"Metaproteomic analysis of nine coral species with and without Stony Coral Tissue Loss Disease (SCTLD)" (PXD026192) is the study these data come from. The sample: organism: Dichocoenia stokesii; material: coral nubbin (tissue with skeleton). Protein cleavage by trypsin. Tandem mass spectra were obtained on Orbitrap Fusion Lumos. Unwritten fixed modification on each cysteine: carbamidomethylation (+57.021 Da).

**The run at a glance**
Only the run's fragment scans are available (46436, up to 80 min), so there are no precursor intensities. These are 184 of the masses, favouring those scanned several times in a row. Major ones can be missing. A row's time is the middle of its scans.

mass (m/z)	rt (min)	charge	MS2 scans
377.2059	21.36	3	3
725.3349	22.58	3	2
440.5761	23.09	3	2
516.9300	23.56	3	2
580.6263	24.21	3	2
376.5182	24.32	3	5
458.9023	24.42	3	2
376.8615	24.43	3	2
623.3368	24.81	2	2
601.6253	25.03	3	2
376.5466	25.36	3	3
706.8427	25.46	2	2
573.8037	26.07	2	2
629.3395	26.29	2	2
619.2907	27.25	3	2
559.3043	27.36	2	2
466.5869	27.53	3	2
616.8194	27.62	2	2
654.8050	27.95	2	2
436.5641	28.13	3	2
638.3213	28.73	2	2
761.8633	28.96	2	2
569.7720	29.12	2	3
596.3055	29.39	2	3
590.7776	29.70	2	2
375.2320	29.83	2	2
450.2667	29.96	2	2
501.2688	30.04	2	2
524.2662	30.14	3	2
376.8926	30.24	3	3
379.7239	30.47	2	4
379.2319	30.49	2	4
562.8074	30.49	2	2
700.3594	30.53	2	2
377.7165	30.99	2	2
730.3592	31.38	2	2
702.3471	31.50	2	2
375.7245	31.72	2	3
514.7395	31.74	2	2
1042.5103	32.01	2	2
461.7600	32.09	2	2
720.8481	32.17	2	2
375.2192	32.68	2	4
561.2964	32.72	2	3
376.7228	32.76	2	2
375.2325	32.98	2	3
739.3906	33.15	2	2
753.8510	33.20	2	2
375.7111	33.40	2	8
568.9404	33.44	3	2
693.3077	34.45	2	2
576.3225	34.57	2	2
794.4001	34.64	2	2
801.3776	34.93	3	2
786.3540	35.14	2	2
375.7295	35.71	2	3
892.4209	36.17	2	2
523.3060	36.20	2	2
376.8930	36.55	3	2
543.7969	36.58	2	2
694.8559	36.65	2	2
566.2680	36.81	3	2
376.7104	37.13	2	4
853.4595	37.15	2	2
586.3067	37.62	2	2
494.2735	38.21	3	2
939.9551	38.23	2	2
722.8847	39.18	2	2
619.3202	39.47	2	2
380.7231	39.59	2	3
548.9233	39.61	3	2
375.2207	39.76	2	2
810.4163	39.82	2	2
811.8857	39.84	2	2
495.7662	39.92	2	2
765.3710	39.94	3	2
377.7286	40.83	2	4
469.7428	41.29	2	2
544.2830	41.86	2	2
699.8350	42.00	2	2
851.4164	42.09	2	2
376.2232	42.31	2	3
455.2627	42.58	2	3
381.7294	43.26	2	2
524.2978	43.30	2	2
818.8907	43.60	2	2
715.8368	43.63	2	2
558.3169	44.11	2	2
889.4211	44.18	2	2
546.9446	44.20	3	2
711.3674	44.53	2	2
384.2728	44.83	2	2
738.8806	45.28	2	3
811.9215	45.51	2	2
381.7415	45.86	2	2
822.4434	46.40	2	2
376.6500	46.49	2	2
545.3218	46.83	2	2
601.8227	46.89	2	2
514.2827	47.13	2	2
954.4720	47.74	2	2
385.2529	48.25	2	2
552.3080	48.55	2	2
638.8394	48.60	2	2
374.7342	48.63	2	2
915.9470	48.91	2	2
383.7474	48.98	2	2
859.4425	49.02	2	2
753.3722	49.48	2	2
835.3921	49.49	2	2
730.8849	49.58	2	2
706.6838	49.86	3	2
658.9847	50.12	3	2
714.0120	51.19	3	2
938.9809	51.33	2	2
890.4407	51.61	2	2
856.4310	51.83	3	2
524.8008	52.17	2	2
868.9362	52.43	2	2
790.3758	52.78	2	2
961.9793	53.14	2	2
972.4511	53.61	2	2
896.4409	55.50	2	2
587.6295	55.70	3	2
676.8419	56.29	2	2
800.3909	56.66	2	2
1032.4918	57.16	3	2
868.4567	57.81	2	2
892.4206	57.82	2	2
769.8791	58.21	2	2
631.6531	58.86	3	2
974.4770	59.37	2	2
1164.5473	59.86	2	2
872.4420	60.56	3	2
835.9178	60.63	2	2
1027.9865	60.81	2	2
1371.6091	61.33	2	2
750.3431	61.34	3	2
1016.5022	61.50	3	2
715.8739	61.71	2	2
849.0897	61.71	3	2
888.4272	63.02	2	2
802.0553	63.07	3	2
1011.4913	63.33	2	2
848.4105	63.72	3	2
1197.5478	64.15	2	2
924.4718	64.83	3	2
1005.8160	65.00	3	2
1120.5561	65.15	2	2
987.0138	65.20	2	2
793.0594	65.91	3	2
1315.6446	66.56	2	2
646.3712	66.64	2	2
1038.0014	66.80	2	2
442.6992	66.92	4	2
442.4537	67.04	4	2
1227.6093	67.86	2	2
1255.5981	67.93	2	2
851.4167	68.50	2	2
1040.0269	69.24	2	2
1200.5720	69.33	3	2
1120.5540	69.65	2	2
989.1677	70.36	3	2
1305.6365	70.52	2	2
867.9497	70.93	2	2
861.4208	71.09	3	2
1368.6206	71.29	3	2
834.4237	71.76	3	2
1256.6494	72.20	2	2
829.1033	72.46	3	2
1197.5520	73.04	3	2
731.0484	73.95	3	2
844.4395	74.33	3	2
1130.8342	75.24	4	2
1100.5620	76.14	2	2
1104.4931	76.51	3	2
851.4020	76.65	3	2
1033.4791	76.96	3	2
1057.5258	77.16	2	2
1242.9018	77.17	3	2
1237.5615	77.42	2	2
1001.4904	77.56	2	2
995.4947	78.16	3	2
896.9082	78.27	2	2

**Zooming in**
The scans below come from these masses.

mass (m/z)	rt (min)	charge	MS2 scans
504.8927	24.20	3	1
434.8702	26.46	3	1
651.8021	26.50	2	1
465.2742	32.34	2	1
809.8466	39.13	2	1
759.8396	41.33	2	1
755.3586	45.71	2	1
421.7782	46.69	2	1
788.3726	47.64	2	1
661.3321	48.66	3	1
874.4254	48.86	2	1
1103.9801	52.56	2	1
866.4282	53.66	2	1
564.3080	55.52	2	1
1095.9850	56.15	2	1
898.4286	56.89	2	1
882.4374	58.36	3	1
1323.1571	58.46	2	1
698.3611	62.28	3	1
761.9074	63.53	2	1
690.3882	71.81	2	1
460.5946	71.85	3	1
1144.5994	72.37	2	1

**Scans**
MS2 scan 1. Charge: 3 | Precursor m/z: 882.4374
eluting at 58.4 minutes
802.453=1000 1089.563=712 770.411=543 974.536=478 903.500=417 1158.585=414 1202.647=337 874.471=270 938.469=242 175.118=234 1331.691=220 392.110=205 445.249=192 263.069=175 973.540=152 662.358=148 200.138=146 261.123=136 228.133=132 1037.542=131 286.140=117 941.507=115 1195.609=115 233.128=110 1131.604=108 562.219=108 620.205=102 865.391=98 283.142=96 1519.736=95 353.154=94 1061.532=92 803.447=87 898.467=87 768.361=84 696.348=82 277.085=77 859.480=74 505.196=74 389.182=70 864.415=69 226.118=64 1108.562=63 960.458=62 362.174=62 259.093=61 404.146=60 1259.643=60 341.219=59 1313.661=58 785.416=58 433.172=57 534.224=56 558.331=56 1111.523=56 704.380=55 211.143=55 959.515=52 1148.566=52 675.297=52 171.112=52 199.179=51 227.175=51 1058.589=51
Annotation: y1 (175.118) | a2 (200.138) | b2 (228.133) | b3 (341.219) | int WTT (389.182) | y7 (770.411) | y8 (898.467) | y9 (1061.532) | y10 (1158.585) | y13 (1519.736)
Top hit: NILENPGWTTPYTPYQPELAQGR
Assignment confidence: 0.90
Other possibilities: none found

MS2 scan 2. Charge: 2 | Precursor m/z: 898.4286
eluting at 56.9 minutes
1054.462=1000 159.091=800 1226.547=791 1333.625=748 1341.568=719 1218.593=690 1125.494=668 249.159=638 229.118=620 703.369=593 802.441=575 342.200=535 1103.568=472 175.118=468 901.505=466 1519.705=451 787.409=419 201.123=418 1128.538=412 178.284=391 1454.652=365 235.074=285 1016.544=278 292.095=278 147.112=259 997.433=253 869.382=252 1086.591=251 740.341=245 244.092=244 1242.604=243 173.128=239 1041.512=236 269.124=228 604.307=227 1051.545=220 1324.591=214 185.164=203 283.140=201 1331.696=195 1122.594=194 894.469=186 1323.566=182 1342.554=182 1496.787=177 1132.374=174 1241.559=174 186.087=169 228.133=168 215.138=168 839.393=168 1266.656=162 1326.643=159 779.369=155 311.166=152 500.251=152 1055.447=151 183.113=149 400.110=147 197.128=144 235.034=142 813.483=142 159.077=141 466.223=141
Annotation: y1 (175.118) | a2 (201.123) | b2 (229.118) | b3 (342.200) | y6 (740.341) | y7 (869.382) | y8 (997.433) | y9 (1054.462) | y10 (1125.494) | y11 (1226.547) | y12-H2O (1323.566) | y12 (1341.568) | y13 (1454.652)
Top hit: LDILDTAGQEEFSAMR
Assignment confidence: 0.99
Other possibilities: none found

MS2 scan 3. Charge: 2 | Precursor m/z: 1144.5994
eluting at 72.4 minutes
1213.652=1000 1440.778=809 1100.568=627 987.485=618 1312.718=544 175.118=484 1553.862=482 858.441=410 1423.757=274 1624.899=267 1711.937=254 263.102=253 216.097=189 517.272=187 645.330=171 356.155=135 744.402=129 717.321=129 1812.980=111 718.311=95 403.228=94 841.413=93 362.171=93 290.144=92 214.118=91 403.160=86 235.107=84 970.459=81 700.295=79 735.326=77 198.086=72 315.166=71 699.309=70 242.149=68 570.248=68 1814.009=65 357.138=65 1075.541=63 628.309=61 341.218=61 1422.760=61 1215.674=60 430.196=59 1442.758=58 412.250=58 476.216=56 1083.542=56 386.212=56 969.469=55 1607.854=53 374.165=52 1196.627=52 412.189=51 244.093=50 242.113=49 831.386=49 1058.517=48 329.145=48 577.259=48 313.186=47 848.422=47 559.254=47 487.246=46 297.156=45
Annotation: y1 (175.118) | int NT-H2O (198.086) | int VN (214.118) | int NT (216.097) | a2 (235.107) | int IQ (242.149) | int EN (244.093) | b2 (263.102) | y2 (290.144) | int VNT-H2O (297.156) | int AIQ (313.186) | int VNT (315.166) | int DVN (329.145) | int IQV (341.218) | b3 (362.171) | int NTSA (374.165) | y3 (403.228) | int DVNT (430.196) | b4 (476.216) | y4 (517.272) | b5-H2O (559.254) | b5 (577.259) | y5-NH3 (628.309) | y5 (645.330) | b7-H2O (717.321) | b7 (735.326) | y6 (744.402) | b8-NH3 (831.386) | y7-NH3 (841.413) | y7 (858.441) | y8-H2O (969.469) | y8-NH3 (970.459) | y8 (987.485) | b10-NH3 (1058.517) | b10 (1075.541) | y9-NH3 (1083.542) | y9 (1100.568) | y10-NH3 (1196.627) | y10 (1213.652) | y11 (1312.718) | y12-H2O (1422.760) | y12-NH3 (1423.757) | y12 (1440.778) | y13 (1553.862) | y14 (1624.899) | y15 (1711.937) | y16 (1812.980)
Top hit: FDVNTSAIQVLIENVQNLDR
Assignment confidence: 0.99
Other possibilities: none found

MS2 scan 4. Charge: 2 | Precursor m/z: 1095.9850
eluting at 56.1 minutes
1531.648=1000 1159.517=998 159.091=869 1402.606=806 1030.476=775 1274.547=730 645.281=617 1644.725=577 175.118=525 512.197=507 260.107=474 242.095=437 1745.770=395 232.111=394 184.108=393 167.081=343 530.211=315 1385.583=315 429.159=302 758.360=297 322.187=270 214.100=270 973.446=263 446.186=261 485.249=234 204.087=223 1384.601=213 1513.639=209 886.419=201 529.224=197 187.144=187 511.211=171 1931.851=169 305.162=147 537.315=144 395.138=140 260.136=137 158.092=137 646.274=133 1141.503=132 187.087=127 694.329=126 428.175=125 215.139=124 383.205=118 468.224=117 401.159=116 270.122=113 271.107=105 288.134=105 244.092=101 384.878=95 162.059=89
Annotation: y1-NH3 (158.092) | immonium W (159.091) | y1 (175.118) | int TL-CO (187.144) | int TL (215.139) | a2 (232.111) | b2-H2O (242.095) | int QD (244.092) | b2 (260.107) | int WT-H2O (270.122) | int WT (288.134) | y2-NH3 (305.162) | y2 (322.187) | b3-H2O (428.175) | b3-NH3 (429.159) | b3 (446.186) | y3-NH3 (468.224) | y3 (485.249) | b4-H2O (529.224) | b4-NH3 (530.211) | y4 (645.281) | y5 (758.360) | y6 (886.419) | y7 (973.446) | y8 (1030.476) | y9-H2O (1141.503) | y9 (1159.517) | y10 (1274.547) | y11-H2O (1384.601) | y11-NH3 (1385.583) | y11 (1402.606) | y12-H2O (1513.639) | y12 (1531.648) | y13 (1644.725) | y14 (1745.770) | y15 (1931.851)
Top hit: QMWTLEQDEGSQICYFR
Assignment confidence: 0.99
Other possibilities: none found

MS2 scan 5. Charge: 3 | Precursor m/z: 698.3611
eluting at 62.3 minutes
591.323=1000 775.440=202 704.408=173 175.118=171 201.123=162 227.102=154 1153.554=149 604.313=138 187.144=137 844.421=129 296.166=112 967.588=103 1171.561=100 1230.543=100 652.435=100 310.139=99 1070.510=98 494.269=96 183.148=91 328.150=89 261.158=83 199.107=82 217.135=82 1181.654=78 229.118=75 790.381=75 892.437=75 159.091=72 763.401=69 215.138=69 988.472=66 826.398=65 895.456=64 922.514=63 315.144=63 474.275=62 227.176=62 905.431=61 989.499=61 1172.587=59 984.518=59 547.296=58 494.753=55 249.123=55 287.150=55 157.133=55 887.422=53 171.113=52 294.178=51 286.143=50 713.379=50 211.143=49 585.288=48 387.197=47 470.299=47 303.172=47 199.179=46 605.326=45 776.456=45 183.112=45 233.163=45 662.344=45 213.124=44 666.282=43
Annotation: int PT-CO (171.113) | y1 (175.118) | int IP-CO (183.148) | int PT (199.107) | int LL-CO (199.179) | int IP (211.143) | b2-NH3 (227.102) | int LL (227.176) | int TF (249.123) | y5++ (296.166) | int PET-H2O (310.139) | int PET (328.150) | b4 (470.299) | y4 (494.269) | y5 (591.323) | y6 (704.408) | b6 (713.379) | y7 (775.440) | b7 (844.421) | y8 (922.514) | b9 (1070.510) | b10-H2O (1153.554) | b10 (1171.561)
Top hit: DKLLQDMPETFAIPTAFR
Assignment confidence: 0.99
Other possibilities: none found

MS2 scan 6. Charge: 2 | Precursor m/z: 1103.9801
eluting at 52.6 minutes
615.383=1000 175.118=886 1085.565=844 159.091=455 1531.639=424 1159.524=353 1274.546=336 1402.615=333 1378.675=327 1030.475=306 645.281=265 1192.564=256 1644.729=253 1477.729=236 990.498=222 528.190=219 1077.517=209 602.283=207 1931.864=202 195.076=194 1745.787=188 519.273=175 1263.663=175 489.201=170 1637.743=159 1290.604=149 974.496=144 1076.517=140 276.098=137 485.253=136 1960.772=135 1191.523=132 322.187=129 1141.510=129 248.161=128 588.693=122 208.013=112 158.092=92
Against scan 4, this peptide measures about 15.99 Da heavier. Shared peaks include that scan's y8, y9, y10, y11, y12, y13, y14 and y15. Moved by the same mass: that scan's b2 to 276.098.
Annotation: y1-NH3 (158.092) | immonium W (159.091) | y1 (175.118) | b2 (276.098) | y2 (322.187) | y3 (485.253) | y4 (645.281) | y8 (1030.475) | y9-H2O (1141.510) | y9 (1159.524) | y10 (1274.546) | y11 (1402.615) | y12 (1531.639) | y13 (1644.729) | y14 (1745.787) | y15 (1931.864)
Top hit: QM(+15.99)WTLEQDEGSQICYFR
Assignment confidence: 0.99
Other possibilities: none found

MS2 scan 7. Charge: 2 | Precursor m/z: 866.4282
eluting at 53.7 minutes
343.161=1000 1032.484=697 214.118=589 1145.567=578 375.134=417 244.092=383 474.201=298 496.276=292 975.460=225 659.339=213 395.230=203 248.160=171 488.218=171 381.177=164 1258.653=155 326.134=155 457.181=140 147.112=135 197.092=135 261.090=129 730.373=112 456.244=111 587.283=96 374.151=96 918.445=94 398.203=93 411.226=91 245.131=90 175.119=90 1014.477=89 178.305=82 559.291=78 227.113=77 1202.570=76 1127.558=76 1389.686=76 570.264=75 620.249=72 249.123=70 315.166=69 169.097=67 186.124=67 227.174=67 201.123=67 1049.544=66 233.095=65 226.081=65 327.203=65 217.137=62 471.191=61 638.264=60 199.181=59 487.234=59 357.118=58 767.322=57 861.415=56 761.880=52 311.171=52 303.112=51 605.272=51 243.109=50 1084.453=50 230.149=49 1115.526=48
Annotation: y1 (147.112) | a2 (186.124) | b2-NH3 (197.092) | int II-CO (199.181) | b2 (214.118) | int MI-CO (217.137) | int NE-H2O (226.081) | int II (227.174) | y2-H2O (230.149) | int EM-CO (233.095) | int NE (244.092) | int MI (245.131) | y2 (248.160) | int TF (249.123) | int EM (261.090) | int GGGM (303.112) | a3 (315.166) | b3-NH3 (326.134) | b3 (343.161) | int NEM (375.134) | y3 (395.230) | b4-NH3 (457.181) | b4 (474.201) | int NEMI (488.218) | y4 (496.276) | a5 (559.291) | b5-NH3 (570.264) | b5 (587.283) | y5 (659.339) | y6 (730.373) | y7 (861.415) | y8 (918.445) | y9 (975.460) | y10-H2O (1014.477) | y10 (1032.484) | y11-H2O (1127.558) | y11 (1145.567) | y12 (1258.653) | y13 (1389.686)
Top hit: VNEMIIGGGMAYTFTK
Assignment confidence: 0.99
Other possibilities: none found

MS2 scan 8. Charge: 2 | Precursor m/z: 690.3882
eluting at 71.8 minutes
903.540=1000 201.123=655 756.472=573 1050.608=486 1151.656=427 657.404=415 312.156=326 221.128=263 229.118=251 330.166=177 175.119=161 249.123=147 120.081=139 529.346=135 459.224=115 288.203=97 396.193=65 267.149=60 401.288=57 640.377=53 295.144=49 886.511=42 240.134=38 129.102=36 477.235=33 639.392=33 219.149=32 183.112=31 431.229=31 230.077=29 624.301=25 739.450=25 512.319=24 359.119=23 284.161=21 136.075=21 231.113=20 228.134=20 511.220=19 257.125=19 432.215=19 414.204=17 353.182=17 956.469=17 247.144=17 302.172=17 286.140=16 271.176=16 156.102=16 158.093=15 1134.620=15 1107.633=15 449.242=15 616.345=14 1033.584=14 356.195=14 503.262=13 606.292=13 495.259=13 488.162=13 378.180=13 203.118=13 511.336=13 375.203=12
Annotation: immonium F (120.081) | y1-NH3 (158.093) | y1 (175.119) | a2 (201.123) | int FV-CO (219.149) | int TF-CO (221.128) | int VQ (228.134) | b2 (229.118) | int TF-H2O (231.113) | int FV (247.144) | int TF (249.123) | int QQ (257.125) | int FF-CO (267.149) | y2-NH3 (271.176) | y2 (288.203) | int FF (295.144) | a3 (302.172) | b3-H2O (312.156) | b3 (330.166) | int VQQ (356.195) | int FVQ (375.203) | int TFF-H2O (378.180) | int TFF (396.193) | y3 (401.288) | a4 (449.242) | b4-H2O (459.224) | b4 (477.235) | int TFFV (495.259) | int FVQQ (503.262) | y4-H2O (511.336) | y4-NH3 (512.319) | y4 (529.346) | b5-H2O (606.292) | b5 (624.301) | y5-NH3 (640.377) | y5 (657.404) | y6-NH3 (739.450) | y6 (756.472) | y7-NH3 (886.511) | y7 (903.540) | y8-NH3 (1033.584) | y8 (1050.608) | y9-NH3 (1134.620) | y9 (1151.656)
Top hit: DITFFVQQLLR
Assignment confidence: 0.99
Other possibilities: none found

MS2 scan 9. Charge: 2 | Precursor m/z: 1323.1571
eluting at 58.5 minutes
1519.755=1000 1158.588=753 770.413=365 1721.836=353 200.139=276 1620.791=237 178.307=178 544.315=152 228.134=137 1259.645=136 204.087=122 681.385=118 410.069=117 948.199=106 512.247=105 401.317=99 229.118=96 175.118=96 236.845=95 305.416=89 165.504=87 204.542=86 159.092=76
Same neutral mass as scan 1, in a different charge state and at about the same time. The peaks in common include scan 1's b2, y1, y7, y10 and y13.
Annotation: immonium W (159.092) | y1 (175.118) | a2 (200.139) | b2 (228.134) | y5 (544.315) | y7 (770.413) | y10 (1158.588) | y11 (1259.645) | y13 (1519.755) | y14 (1620.791) | y15 (1721.836)
Top hit: NILENPGWTTPYTPYQPELAQGR
Assignment confidence: 0.90
Other possibilities: none found

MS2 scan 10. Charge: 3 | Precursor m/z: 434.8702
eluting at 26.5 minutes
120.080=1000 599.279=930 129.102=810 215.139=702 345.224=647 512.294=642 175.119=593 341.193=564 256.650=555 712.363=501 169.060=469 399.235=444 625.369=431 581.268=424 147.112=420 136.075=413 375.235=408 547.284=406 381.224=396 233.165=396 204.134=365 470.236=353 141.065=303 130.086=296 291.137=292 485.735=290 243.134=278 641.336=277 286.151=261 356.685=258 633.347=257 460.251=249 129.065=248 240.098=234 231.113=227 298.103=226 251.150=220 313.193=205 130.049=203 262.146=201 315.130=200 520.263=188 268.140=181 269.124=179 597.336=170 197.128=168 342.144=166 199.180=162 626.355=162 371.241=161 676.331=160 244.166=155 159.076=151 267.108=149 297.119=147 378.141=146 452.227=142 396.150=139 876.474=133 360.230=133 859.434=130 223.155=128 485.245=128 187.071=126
Annotation: immonium F (120.080) | y1-H2O (129.102) | y1-NH3 (130.086) | y1 (147.112) | a2 (159.076) | b2-H2O (169.060) | b2 (187.071) | y2 (204.134) | y5-H2O++ (291.137) | int GEQ-H2O (297.119) | b3-H2O (298.103) | int GEQ (315.130) | y3 (341.193) | y6++ (356.685) | int EEH-H2O (378.141) | int EEH (396.150) | y4-H2O (452.227) | y4 (470.236) | y8-H2O++ (485.245) | y8-NH3++ (485.735) | y5-H2O (581.268) | y5 (599.279) | y6 (712.363) | y7 (859.434)
Top hit: EGEQFLEEHGK
Assignment confidence: 0.99
Other possibilities: none found

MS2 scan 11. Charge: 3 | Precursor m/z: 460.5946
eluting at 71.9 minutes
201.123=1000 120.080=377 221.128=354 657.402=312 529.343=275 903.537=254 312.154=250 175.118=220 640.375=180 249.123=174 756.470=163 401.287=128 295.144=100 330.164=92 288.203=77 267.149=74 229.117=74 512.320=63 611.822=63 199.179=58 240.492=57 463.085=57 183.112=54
Same neutral mass as scan 8, in a different charge state and at about the same time. The peaks in common include that scan's b3, y1, y2, y3, y4, y5, y6 and y7.
Annotation: immonium F (120.080) | y1 (175.118) | a2 (201.123) | int TF-CO (221.128) | b2 (229.117) | int TF (249.123) | int FF-CO (267.149) | y2 (288.203) | int FF (295.144) | b3-H2O (312.154) | b3 (330.164) | y3 (401.287) | y4-NH3 (512.320) | y4 (529.343) | y5-NH3 (640.375) | y5 (657.402) | y6 (756.470) | y7 (903.537)
Top hit: DITFFVQQLLR
Assignment confidence: 0.99
Other possibilities: none found

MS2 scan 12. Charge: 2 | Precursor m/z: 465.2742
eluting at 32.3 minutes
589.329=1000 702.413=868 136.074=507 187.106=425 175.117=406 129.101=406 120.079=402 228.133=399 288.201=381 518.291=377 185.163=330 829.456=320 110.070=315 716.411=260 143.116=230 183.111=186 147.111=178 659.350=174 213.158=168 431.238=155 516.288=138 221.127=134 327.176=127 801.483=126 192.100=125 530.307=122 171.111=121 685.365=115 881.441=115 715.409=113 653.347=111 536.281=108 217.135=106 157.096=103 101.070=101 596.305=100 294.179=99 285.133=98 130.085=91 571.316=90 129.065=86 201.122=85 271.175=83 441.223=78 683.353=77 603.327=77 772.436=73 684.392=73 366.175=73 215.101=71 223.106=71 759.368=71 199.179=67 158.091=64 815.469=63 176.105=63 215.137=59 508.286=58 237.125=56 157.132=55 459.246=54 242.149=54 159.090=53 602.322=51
Annotation: a2 (101.070) | b2 (129.065) | y1-NH3 (158.091) | y1 (175.117) | b3 (228.133) | y2-NH3 (271.175) | y2 (288.201) | y4 (518.291) | y5-H2O (571.316) | y5 (589.329) | y6-H2O (684.392) | y6 (702.413) | y7 (801.483)
Top hit: GAVLATELR
Assignment confidence: 0.99
Other possibilities: none found

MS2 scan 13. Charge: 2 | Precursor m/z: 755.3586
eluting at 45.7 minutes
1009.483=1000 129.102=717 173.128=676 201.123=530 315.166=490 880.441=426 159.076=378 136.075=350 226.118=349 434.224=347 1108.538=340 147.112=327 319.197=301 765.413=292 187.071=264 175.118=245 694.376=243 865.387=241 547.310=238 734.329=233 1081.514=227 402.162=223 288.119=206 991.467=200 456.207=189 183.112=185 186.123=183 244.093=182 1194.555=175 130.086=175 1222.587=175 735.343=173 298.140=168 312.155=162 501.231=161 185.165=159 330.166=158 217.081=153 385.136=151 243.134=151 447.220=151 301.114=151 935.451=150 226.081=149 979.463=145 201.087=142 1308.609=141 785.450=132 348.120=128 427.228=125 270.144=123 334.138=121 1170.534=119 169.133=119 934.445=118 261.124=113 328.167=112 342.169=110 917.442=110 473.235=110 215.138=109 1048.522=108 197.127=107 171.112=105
Annotation: y1-H2O (129.102) | y1-NH3 (130.086) | y1 (147.112) | b2 (159.076) | y2-NH3 (201.123) | b3 (288.119) | int GEN (301.114) | int LDT-H2O (312.155) | y3 (319.197) | int LDT (330.166) | int DAF (334.138) | b4-NH3 (385.136) | b4 (402.162) | y4 (434.224) | int DAFL (447.220) | a5 (473.235) | b5 (501.231) | y5 (547.310) | y6 (694.376) | y7 (765.413) | y8 (880.441) | y9-H2O (991.467) | y9 (1009.483) | y11 (1222.587)
Top hit: TGENVEDAFLDTAK
Assignment confidence: 0.99
Other possibilities: none found

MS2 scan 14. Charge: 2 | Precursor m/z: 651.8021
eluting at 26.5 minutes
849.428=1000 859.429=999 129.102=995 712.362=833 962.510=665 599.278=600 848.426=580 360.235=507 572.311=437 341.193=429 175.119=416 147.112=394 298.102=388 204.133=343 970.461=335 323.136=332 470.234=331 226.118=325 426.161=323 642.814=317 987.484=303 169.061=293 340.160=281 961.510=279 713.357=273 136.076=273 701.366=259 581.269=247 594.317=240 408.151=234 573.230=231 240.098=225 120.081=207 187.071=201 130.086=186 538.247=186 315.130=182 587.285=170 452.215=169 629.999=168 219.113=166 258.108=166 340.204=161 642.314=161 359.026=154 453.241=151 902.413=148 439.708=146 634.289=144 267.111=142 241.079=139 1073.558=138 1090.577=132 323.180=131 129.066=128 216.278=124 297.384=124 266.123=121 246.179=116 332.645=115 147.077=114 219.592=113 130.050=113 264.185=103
The same neutral mass as scan 10, at another charge and at about the same time. Shared peaks include that scan's b2, y1, y2, y3, y4, y5, y6 and y7.
Annotation: immonium F (120.081) | y1-H2O (129.102) | y1-NH3 (130.086) | y1 (147.112) | b2-H2O (169.061) | b2 (187.071) | y2 (204.133) | b3-H2O (298.102) | int GEQ (315.130) | y3-H2O (323.180) | y3 (341.193) | b4-H2O (426.161) | y4 (470.234) | b5-H2O (573.230) | y5-H2O (581.269) | y10++ (587.285) | y5 (599.278) | y6 (712.362) | y7 (859.429) | y8-NH3 (970.461) | y8 (987.484)
Top hit: EGEQFLEEHGK
Assignment confidence: 0.99
Other possibilities: none found

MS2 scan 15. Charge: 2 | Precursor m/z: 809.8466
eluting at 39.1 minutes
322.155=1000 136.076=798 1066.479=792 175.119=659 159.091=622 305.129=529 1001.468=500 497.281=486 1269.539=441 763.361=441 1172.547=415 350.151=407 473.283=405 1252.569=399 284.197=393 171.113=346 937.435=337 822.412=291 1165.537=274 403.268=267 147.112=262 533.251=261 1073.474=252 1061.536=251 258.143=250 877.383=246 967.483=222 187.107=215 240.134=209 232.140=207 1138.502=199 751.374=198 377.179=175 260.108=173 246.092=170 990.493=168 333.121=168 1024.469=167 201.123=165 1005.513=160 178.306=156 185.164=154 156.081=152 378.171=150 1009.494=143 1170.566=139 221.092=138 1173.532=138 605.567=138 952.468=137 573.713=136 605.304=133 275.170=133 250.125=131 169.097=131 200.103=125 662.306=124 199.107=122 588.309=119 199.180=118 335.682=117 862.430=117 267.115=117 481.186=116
Annotation: immonium Y (136.076) | y1 (147.112) | immonium W (159.091) | y2-NH3 (258.143) | y2 (275.170) | a2 (322.155) | b2 (350.151) | y3 (403.268) | b3 (481.186) | y7 (877.383) | y8 (1024.469) | y9 (1138.502) | y10 (1269.539)
Top hit: WYMNFDDDEKQK
Assignment confidence: 0.99
Other possibilities: none found

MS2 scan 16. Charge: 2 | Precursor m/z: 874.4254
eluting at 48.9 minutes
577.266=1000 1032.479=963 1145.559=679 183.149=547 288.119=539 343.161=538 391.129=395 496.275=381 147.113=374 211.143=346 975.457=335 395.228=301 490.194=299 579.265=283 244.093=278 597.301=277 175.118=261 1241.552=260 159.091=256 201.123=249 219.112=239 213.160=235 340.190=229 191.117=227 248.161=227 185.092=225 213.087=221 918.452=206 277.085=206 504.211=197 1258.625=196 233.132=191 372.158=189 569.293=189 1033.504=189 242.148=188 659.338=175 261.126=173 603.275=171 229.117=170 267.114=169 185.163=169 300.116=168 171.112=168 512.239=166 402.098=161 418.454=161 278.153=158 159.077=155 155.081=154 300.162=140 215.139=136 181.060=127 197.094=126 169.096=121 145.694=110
Compared with scan 7, the neutral mass is about 15.99 Da heavier. Shared peaks include scan 7's y1, y2, y3, y4, y5, y9, y10 and y11. Moved by the same mass: that scan's b4 to 490.194, b5 to 603.275.
Annotation: y1 (147.113) | b2-NH3 (197.094) | y2 (248.161) | b3 (343.161) | int NEM(+15.99) (391.129) | y3 (395.228) | b4 (490.194) | y4 (496.275) | int NEM(+15.99)I (504.211) | b5 (603.275) | y5 (659.338) | y9 (975.457) | y10 (1032.479) | y11 (1145.559)
Top hit: VNEM(+15.99)IIGGGMAYTFTK
Assignment confidence: 0.99
Other possibilities: none found

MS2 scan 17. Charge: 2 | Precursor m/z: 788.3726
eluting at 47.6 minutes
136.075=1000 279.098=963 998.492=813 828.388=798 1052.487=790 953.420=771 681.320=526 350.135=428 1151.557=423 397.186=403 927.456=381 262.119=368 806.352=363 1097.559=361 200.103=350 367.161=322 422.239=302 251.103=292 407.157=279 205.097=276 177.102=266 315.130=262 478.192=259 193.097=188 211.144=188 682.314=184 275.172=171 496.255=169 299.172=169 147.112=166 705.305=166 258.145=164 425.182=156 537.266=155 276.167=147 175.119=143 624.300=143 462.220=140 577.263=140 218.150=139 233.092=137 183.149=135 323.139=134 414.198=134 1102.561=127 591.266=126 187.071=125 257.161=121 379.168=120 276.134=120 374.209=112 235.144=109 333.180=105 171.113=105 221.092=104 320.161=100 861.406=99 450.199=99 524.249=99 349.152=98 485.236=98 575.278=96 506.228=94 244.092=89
Annotation: immonium Y (136.075) | y1 (147.112) | a2 (177.102) | b2 (205.097) | y2 (218.150) | b3 (262.119) | int GYV (320.161) | y3 (333.180) | a4 (397.186) | b4 (425.182) | y4 (462.220) | a5 (496.255) | b5 (524.249) | y5 (591.266) | y6 (705.305) | y9 (1052.487) | y10 (1151.557)
Top hit: GFGYVSFLNEEDAK
Assignment confidence: 0.99
Other possibilities: none found

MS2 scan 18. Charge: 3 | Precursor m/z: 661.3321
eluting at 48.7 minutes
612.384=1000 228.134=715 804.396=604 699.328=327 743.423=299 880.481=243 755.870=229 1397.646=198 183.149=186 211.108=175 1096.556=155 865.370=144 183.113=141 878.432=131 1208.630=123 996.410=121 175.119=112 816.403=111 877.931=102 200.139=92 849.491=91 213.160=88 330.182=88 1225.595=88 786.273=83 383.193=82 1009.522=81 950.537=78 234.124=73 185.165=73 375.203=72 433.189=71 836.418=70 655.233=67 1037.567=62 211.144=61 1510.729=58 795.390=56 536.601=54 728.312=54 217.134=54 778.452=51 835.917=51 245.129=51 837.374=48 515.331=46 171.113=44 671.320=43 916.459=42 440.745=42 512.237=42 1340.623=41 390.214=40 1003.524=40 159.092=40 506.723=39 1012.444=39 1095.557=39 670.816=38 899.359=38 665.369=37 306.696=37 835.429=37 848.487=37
Annotation: int IG (171.113) | y1 (175.119) | int PI-CO (183.149) | int VI-CO (185.165) | a2 (200.139) | b2-NH3 (211.108) | int PI (211.144) | int VI (213.160) | int FP-CO (217.134) | b2 (228.134) | int FP (245.129) | b3 (375.203) | int PIGD (383.193) | y8++ (440.745) | int PIGDE (512.237) | y15+++ (536.601) | y12++ (670.816) | y12++ iso1 (671.320) | y13++ (699.328) | y14++ (755.870) | y15-H2O++ (795.390) | y15++ (804.396) | y16++ (877.931) | y16++ iso1 (878.432) | y8 (880.481) | y9 (1009.522) | y10 (1096.556) | y11 (1225.595) | y12 (1340.623) | y13 (1397.646) | y14 (1510.729)
Top hit: LNFPIGDESEN(-17.03)MPAPVIR
Assignment confidence: 0.35
Other possibilities: none found

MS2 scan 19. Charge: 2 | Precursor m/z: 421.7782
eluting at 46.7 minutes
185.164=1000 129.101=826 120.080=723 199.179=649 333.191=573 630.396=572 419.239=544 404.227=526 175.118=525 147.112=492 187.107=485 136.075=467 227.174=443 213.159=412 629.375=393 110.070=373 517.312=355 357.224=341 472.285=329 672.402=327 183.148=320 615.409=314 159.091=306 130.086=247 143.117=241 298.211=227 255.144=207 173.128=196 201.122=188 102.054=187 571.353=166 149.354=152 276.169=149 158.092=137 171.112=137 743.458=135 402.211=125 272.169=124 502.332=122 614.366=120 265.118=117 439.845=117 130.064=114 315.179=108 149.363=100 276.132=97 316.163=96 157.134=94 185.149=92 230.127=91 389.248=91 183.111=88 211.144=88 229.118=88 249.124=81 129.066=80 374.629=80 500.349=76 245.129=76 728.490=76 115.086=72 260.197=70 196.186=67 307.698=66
Annotation: nothing assigned
Top hit: unidentified

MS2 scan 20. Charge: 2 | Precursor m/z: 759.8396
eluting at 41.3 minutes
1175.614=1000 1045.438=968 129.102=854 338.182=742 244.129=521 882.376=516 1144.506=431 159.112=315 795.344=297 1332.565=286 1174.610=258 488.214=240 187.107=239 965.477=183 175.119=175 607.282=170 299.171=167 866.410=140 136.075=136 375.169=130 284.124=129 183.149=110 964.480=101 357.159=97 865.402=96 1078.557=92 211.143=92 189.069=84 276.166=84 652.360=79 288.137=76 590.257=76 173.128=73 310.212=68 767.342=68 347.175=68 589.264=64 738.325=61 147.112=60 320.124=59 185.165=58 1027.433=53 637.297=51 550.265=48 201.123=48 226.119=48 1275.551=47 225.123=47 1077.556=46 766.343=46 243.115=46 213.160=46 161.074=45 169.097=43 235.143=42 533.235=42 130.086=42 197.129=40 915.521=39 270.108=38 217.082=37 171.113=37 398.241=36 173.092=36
Annotation: immonium Y (136.075) | a2 (159.112) | int GM-CO (161.074) | b2-H2O (169.097) | y1 (175.119) | b2 (187.107) | int GM (189.069) | b3-H2O (226.119) | b3 (244.129) | int GPD (270.108) | int VGM (288.137) | y2 (338.182) | a4 (347.175) | b4-H2O (357.159) | b4 (375.169) | y4-NH3 (533.235) | y4 (550.265) | y5-NH3 (590.257) | y5 (607.282) | b6 (637.297) | y6 (738.325) | y7 (795.344) | y8 (882.376) | y9-H2O (1027.433) | y9 (1045.438) | y10 (1144.506) | y11 (1275.551) | y12 (1332.565)
Top hit: SVGMVYSGMGPDYR
Assignment confidence: 0.99
Other possibilities: none found

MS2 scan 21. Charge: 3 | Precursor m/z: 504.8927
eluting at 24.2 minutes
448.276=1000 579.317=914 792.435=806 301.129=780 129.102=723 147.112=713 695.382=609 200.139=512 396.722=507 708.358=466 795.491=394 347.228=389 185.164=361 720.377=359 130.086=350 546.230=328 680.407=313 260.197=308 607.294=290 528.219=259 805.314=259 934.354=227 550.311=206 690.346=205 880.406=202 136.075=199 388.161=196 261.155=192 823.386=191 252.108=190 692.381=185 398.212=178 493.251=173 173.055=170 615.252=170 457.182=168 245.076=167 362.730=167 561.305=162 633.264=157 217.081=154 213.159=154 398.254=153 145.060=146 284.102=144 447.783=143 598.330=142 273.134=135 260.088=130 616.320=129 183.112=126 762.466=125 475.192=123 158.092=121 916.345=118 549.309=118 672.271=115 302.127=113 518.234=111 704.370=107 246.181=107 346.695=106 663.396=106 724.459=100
Annotation: y1-H2O (129.102) | y1-NH3 (130.086) | immonium Y (136.075) | int SG (145.060) | y1 (147.112) | int GD (173.055) | int DE-CO (217.081) | int DE (245.076) | int SGD (260.088) | y2 (260.197) | a2 (273.134) | b2 (301.129) | y3 (347.228) | b3 (388.161) | y4 (448.276) | b4-H2O (457.182) | b4 (475.192) | a5 (518.234) | b5-H2O (528.219) | b5 (546.230) | y5-H2O (561.305) | y5 (579.317) | b6-H2O (615.252) | b6 (633.264) | b7-H2O (672.271) | y6-H2O (690.346) | y6 (708.358) | b8 (805.314) | y7 (823.386) | y8 (880.406) | b9-H2O (916.345) | b9 (934.354)
Top hit: YHSSASGDEMTSLK
Assignment confidence: 0.99
Other possibilities: none found

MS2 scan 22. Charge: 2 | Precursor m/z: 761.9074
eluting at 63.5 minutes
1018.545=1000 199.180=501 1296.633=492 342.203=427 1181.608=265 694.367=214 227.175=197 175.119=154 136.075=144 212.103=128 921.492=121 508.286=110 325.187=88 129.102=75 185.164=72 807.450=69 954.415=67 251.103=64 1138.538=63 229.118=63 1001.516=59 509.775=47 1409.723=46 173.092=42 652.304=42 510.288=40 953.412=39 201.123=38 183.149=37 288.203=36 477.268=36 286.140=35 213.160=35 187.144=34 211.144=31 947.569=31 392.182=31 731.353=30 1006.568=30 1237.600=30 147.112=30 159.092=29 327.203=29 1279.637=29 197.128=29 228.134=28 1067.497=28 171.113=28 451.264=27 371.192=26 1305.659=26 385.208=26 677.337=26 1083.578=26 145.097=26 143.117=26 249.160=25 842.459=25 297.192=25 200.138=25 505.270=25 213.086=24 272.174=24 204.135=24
Annotation: immonium Y (136.075) | immonium W (159.092) | y1 (175.119) | a2 (199.180) | int NI-CO (200.138) | int ID-CO (201.123) | int PN (212.103) | b2 (227.175) | int NI (228.134) | int ID (229.118) | y2 (288.203) | int PNI (325.187) | b3 (342.203) | int IDY (392.182) | y3 (451.264) | a4 (477.268) | b4 (505.270) | y4 (508.286) | y8++ (509.775) | y5-NH3 (677.337) | y5 (694.367) | int PNIWGY (731.353) | y6 (807.450) | y7 (921.492) | y8-NH3 (1001.516) | y8 (1018.545) | y9 (1181.608) | y10 (1296.633) | y11 (1409.723)
Top hit: IIDYPNIWGYLR
Assignment confidence: 0.99
Other possibilities: none found

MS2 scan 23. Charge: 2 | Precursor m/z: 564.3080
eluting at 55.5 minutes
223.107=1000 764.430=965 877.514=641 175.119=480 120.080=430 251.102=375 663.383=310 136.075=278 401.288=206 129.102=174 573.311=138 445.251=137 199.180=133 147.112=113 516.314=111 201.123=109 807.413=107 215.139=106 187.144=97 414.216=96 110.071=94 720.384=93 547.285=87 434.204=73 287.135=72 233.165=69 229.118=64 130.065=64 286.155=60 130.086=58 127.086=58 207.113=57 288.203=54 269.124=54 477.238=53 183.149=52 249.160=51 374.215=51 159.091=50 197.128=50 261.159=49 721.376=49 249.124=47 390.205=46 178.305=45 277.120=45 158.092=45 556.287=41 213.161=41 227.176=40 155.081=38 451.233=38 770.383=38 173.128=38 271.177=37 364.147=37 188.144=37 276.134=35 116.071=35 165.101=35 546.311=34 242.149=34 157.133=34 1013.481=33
Annotation: immonium F (120.080) | immonium Y (136.075) | y1-NH3 (158.092) | y1 (175.119) | int IT-CO (187.144) | int IT-H2O (197.128) | int IL-CO (199.180) | int DI-CO (201.123) | int IT (215.139) | a2 (223.107) | int IL (227.176) | int DI (229.118) | int TF (249.124) | b2 (251.102) | y2-NH3 (271.177) | y2 (288.203) | int TFD (364.147) | y3 (401.288) | int ITFD (477.238) | y4 (516.314) | y5 (663.383) | y6 (764.430) | y7 (877.514)
Top hit: SYITFDILR
Assignment confidence: 0.99
Other possibilities: none found
Likely co-fragmented peptide: VWQLQDLSFQAAQR, 3+, precursor 563.96. Ions: b2 (286.155) | y3 (374.215) | b3 (414.216) | y4 (445.251) | y5 (573.311) | y6 (720.384) | b6 (770.383) | y7 (807.413)

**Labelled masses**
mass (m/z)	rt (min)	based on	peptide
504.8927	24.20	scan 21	YHSSASGDEMTSLK
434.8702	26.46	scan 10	EGEQFLEEHGK
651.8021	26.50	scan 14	EGEQFLEEHGK
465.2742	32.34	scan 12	GAVLATELR
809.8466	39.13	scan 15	WYMNFDDDEKQK
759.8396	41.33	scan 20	SVGMVYSGMGPDYR
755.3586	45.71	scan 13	TGENVEDAFLDTAK
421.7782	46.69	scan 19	unknown
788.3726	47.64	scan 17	GFGYVSFLNEEDAK
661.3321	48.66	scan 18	LNFPIGDESEN(-17.03)MPAPVIR (only a guess)
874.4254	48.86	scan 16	VNEM(+15.99)IIGGGMAYTFTK
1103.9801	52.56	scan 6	QM(+15.99)WTLEQDEGSQICYFR
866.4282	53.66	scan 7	VNEMIIGGGMAYTFTK
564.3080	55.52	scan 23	SYITFDILR
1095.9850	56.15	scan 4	QMWTLEQDEGSQICYFR
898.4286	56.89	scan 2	LDILDTAGQEEFSAMR
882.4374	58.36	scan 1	NILENPGWTTPYTPYQPELAQGR
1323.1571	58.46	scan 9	NILENPGWTTPYTPYQPELAQGR
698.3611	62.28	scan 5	DKLLQDMPETFAIPTAFR
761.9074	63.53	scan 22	IIDYPNIWGYLR
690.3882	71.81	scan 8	DITFFVQQLLR
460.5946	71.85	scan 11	DITFFVQQLLR
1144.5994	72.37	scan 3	FDVNTSAIQVLIENVQNLDR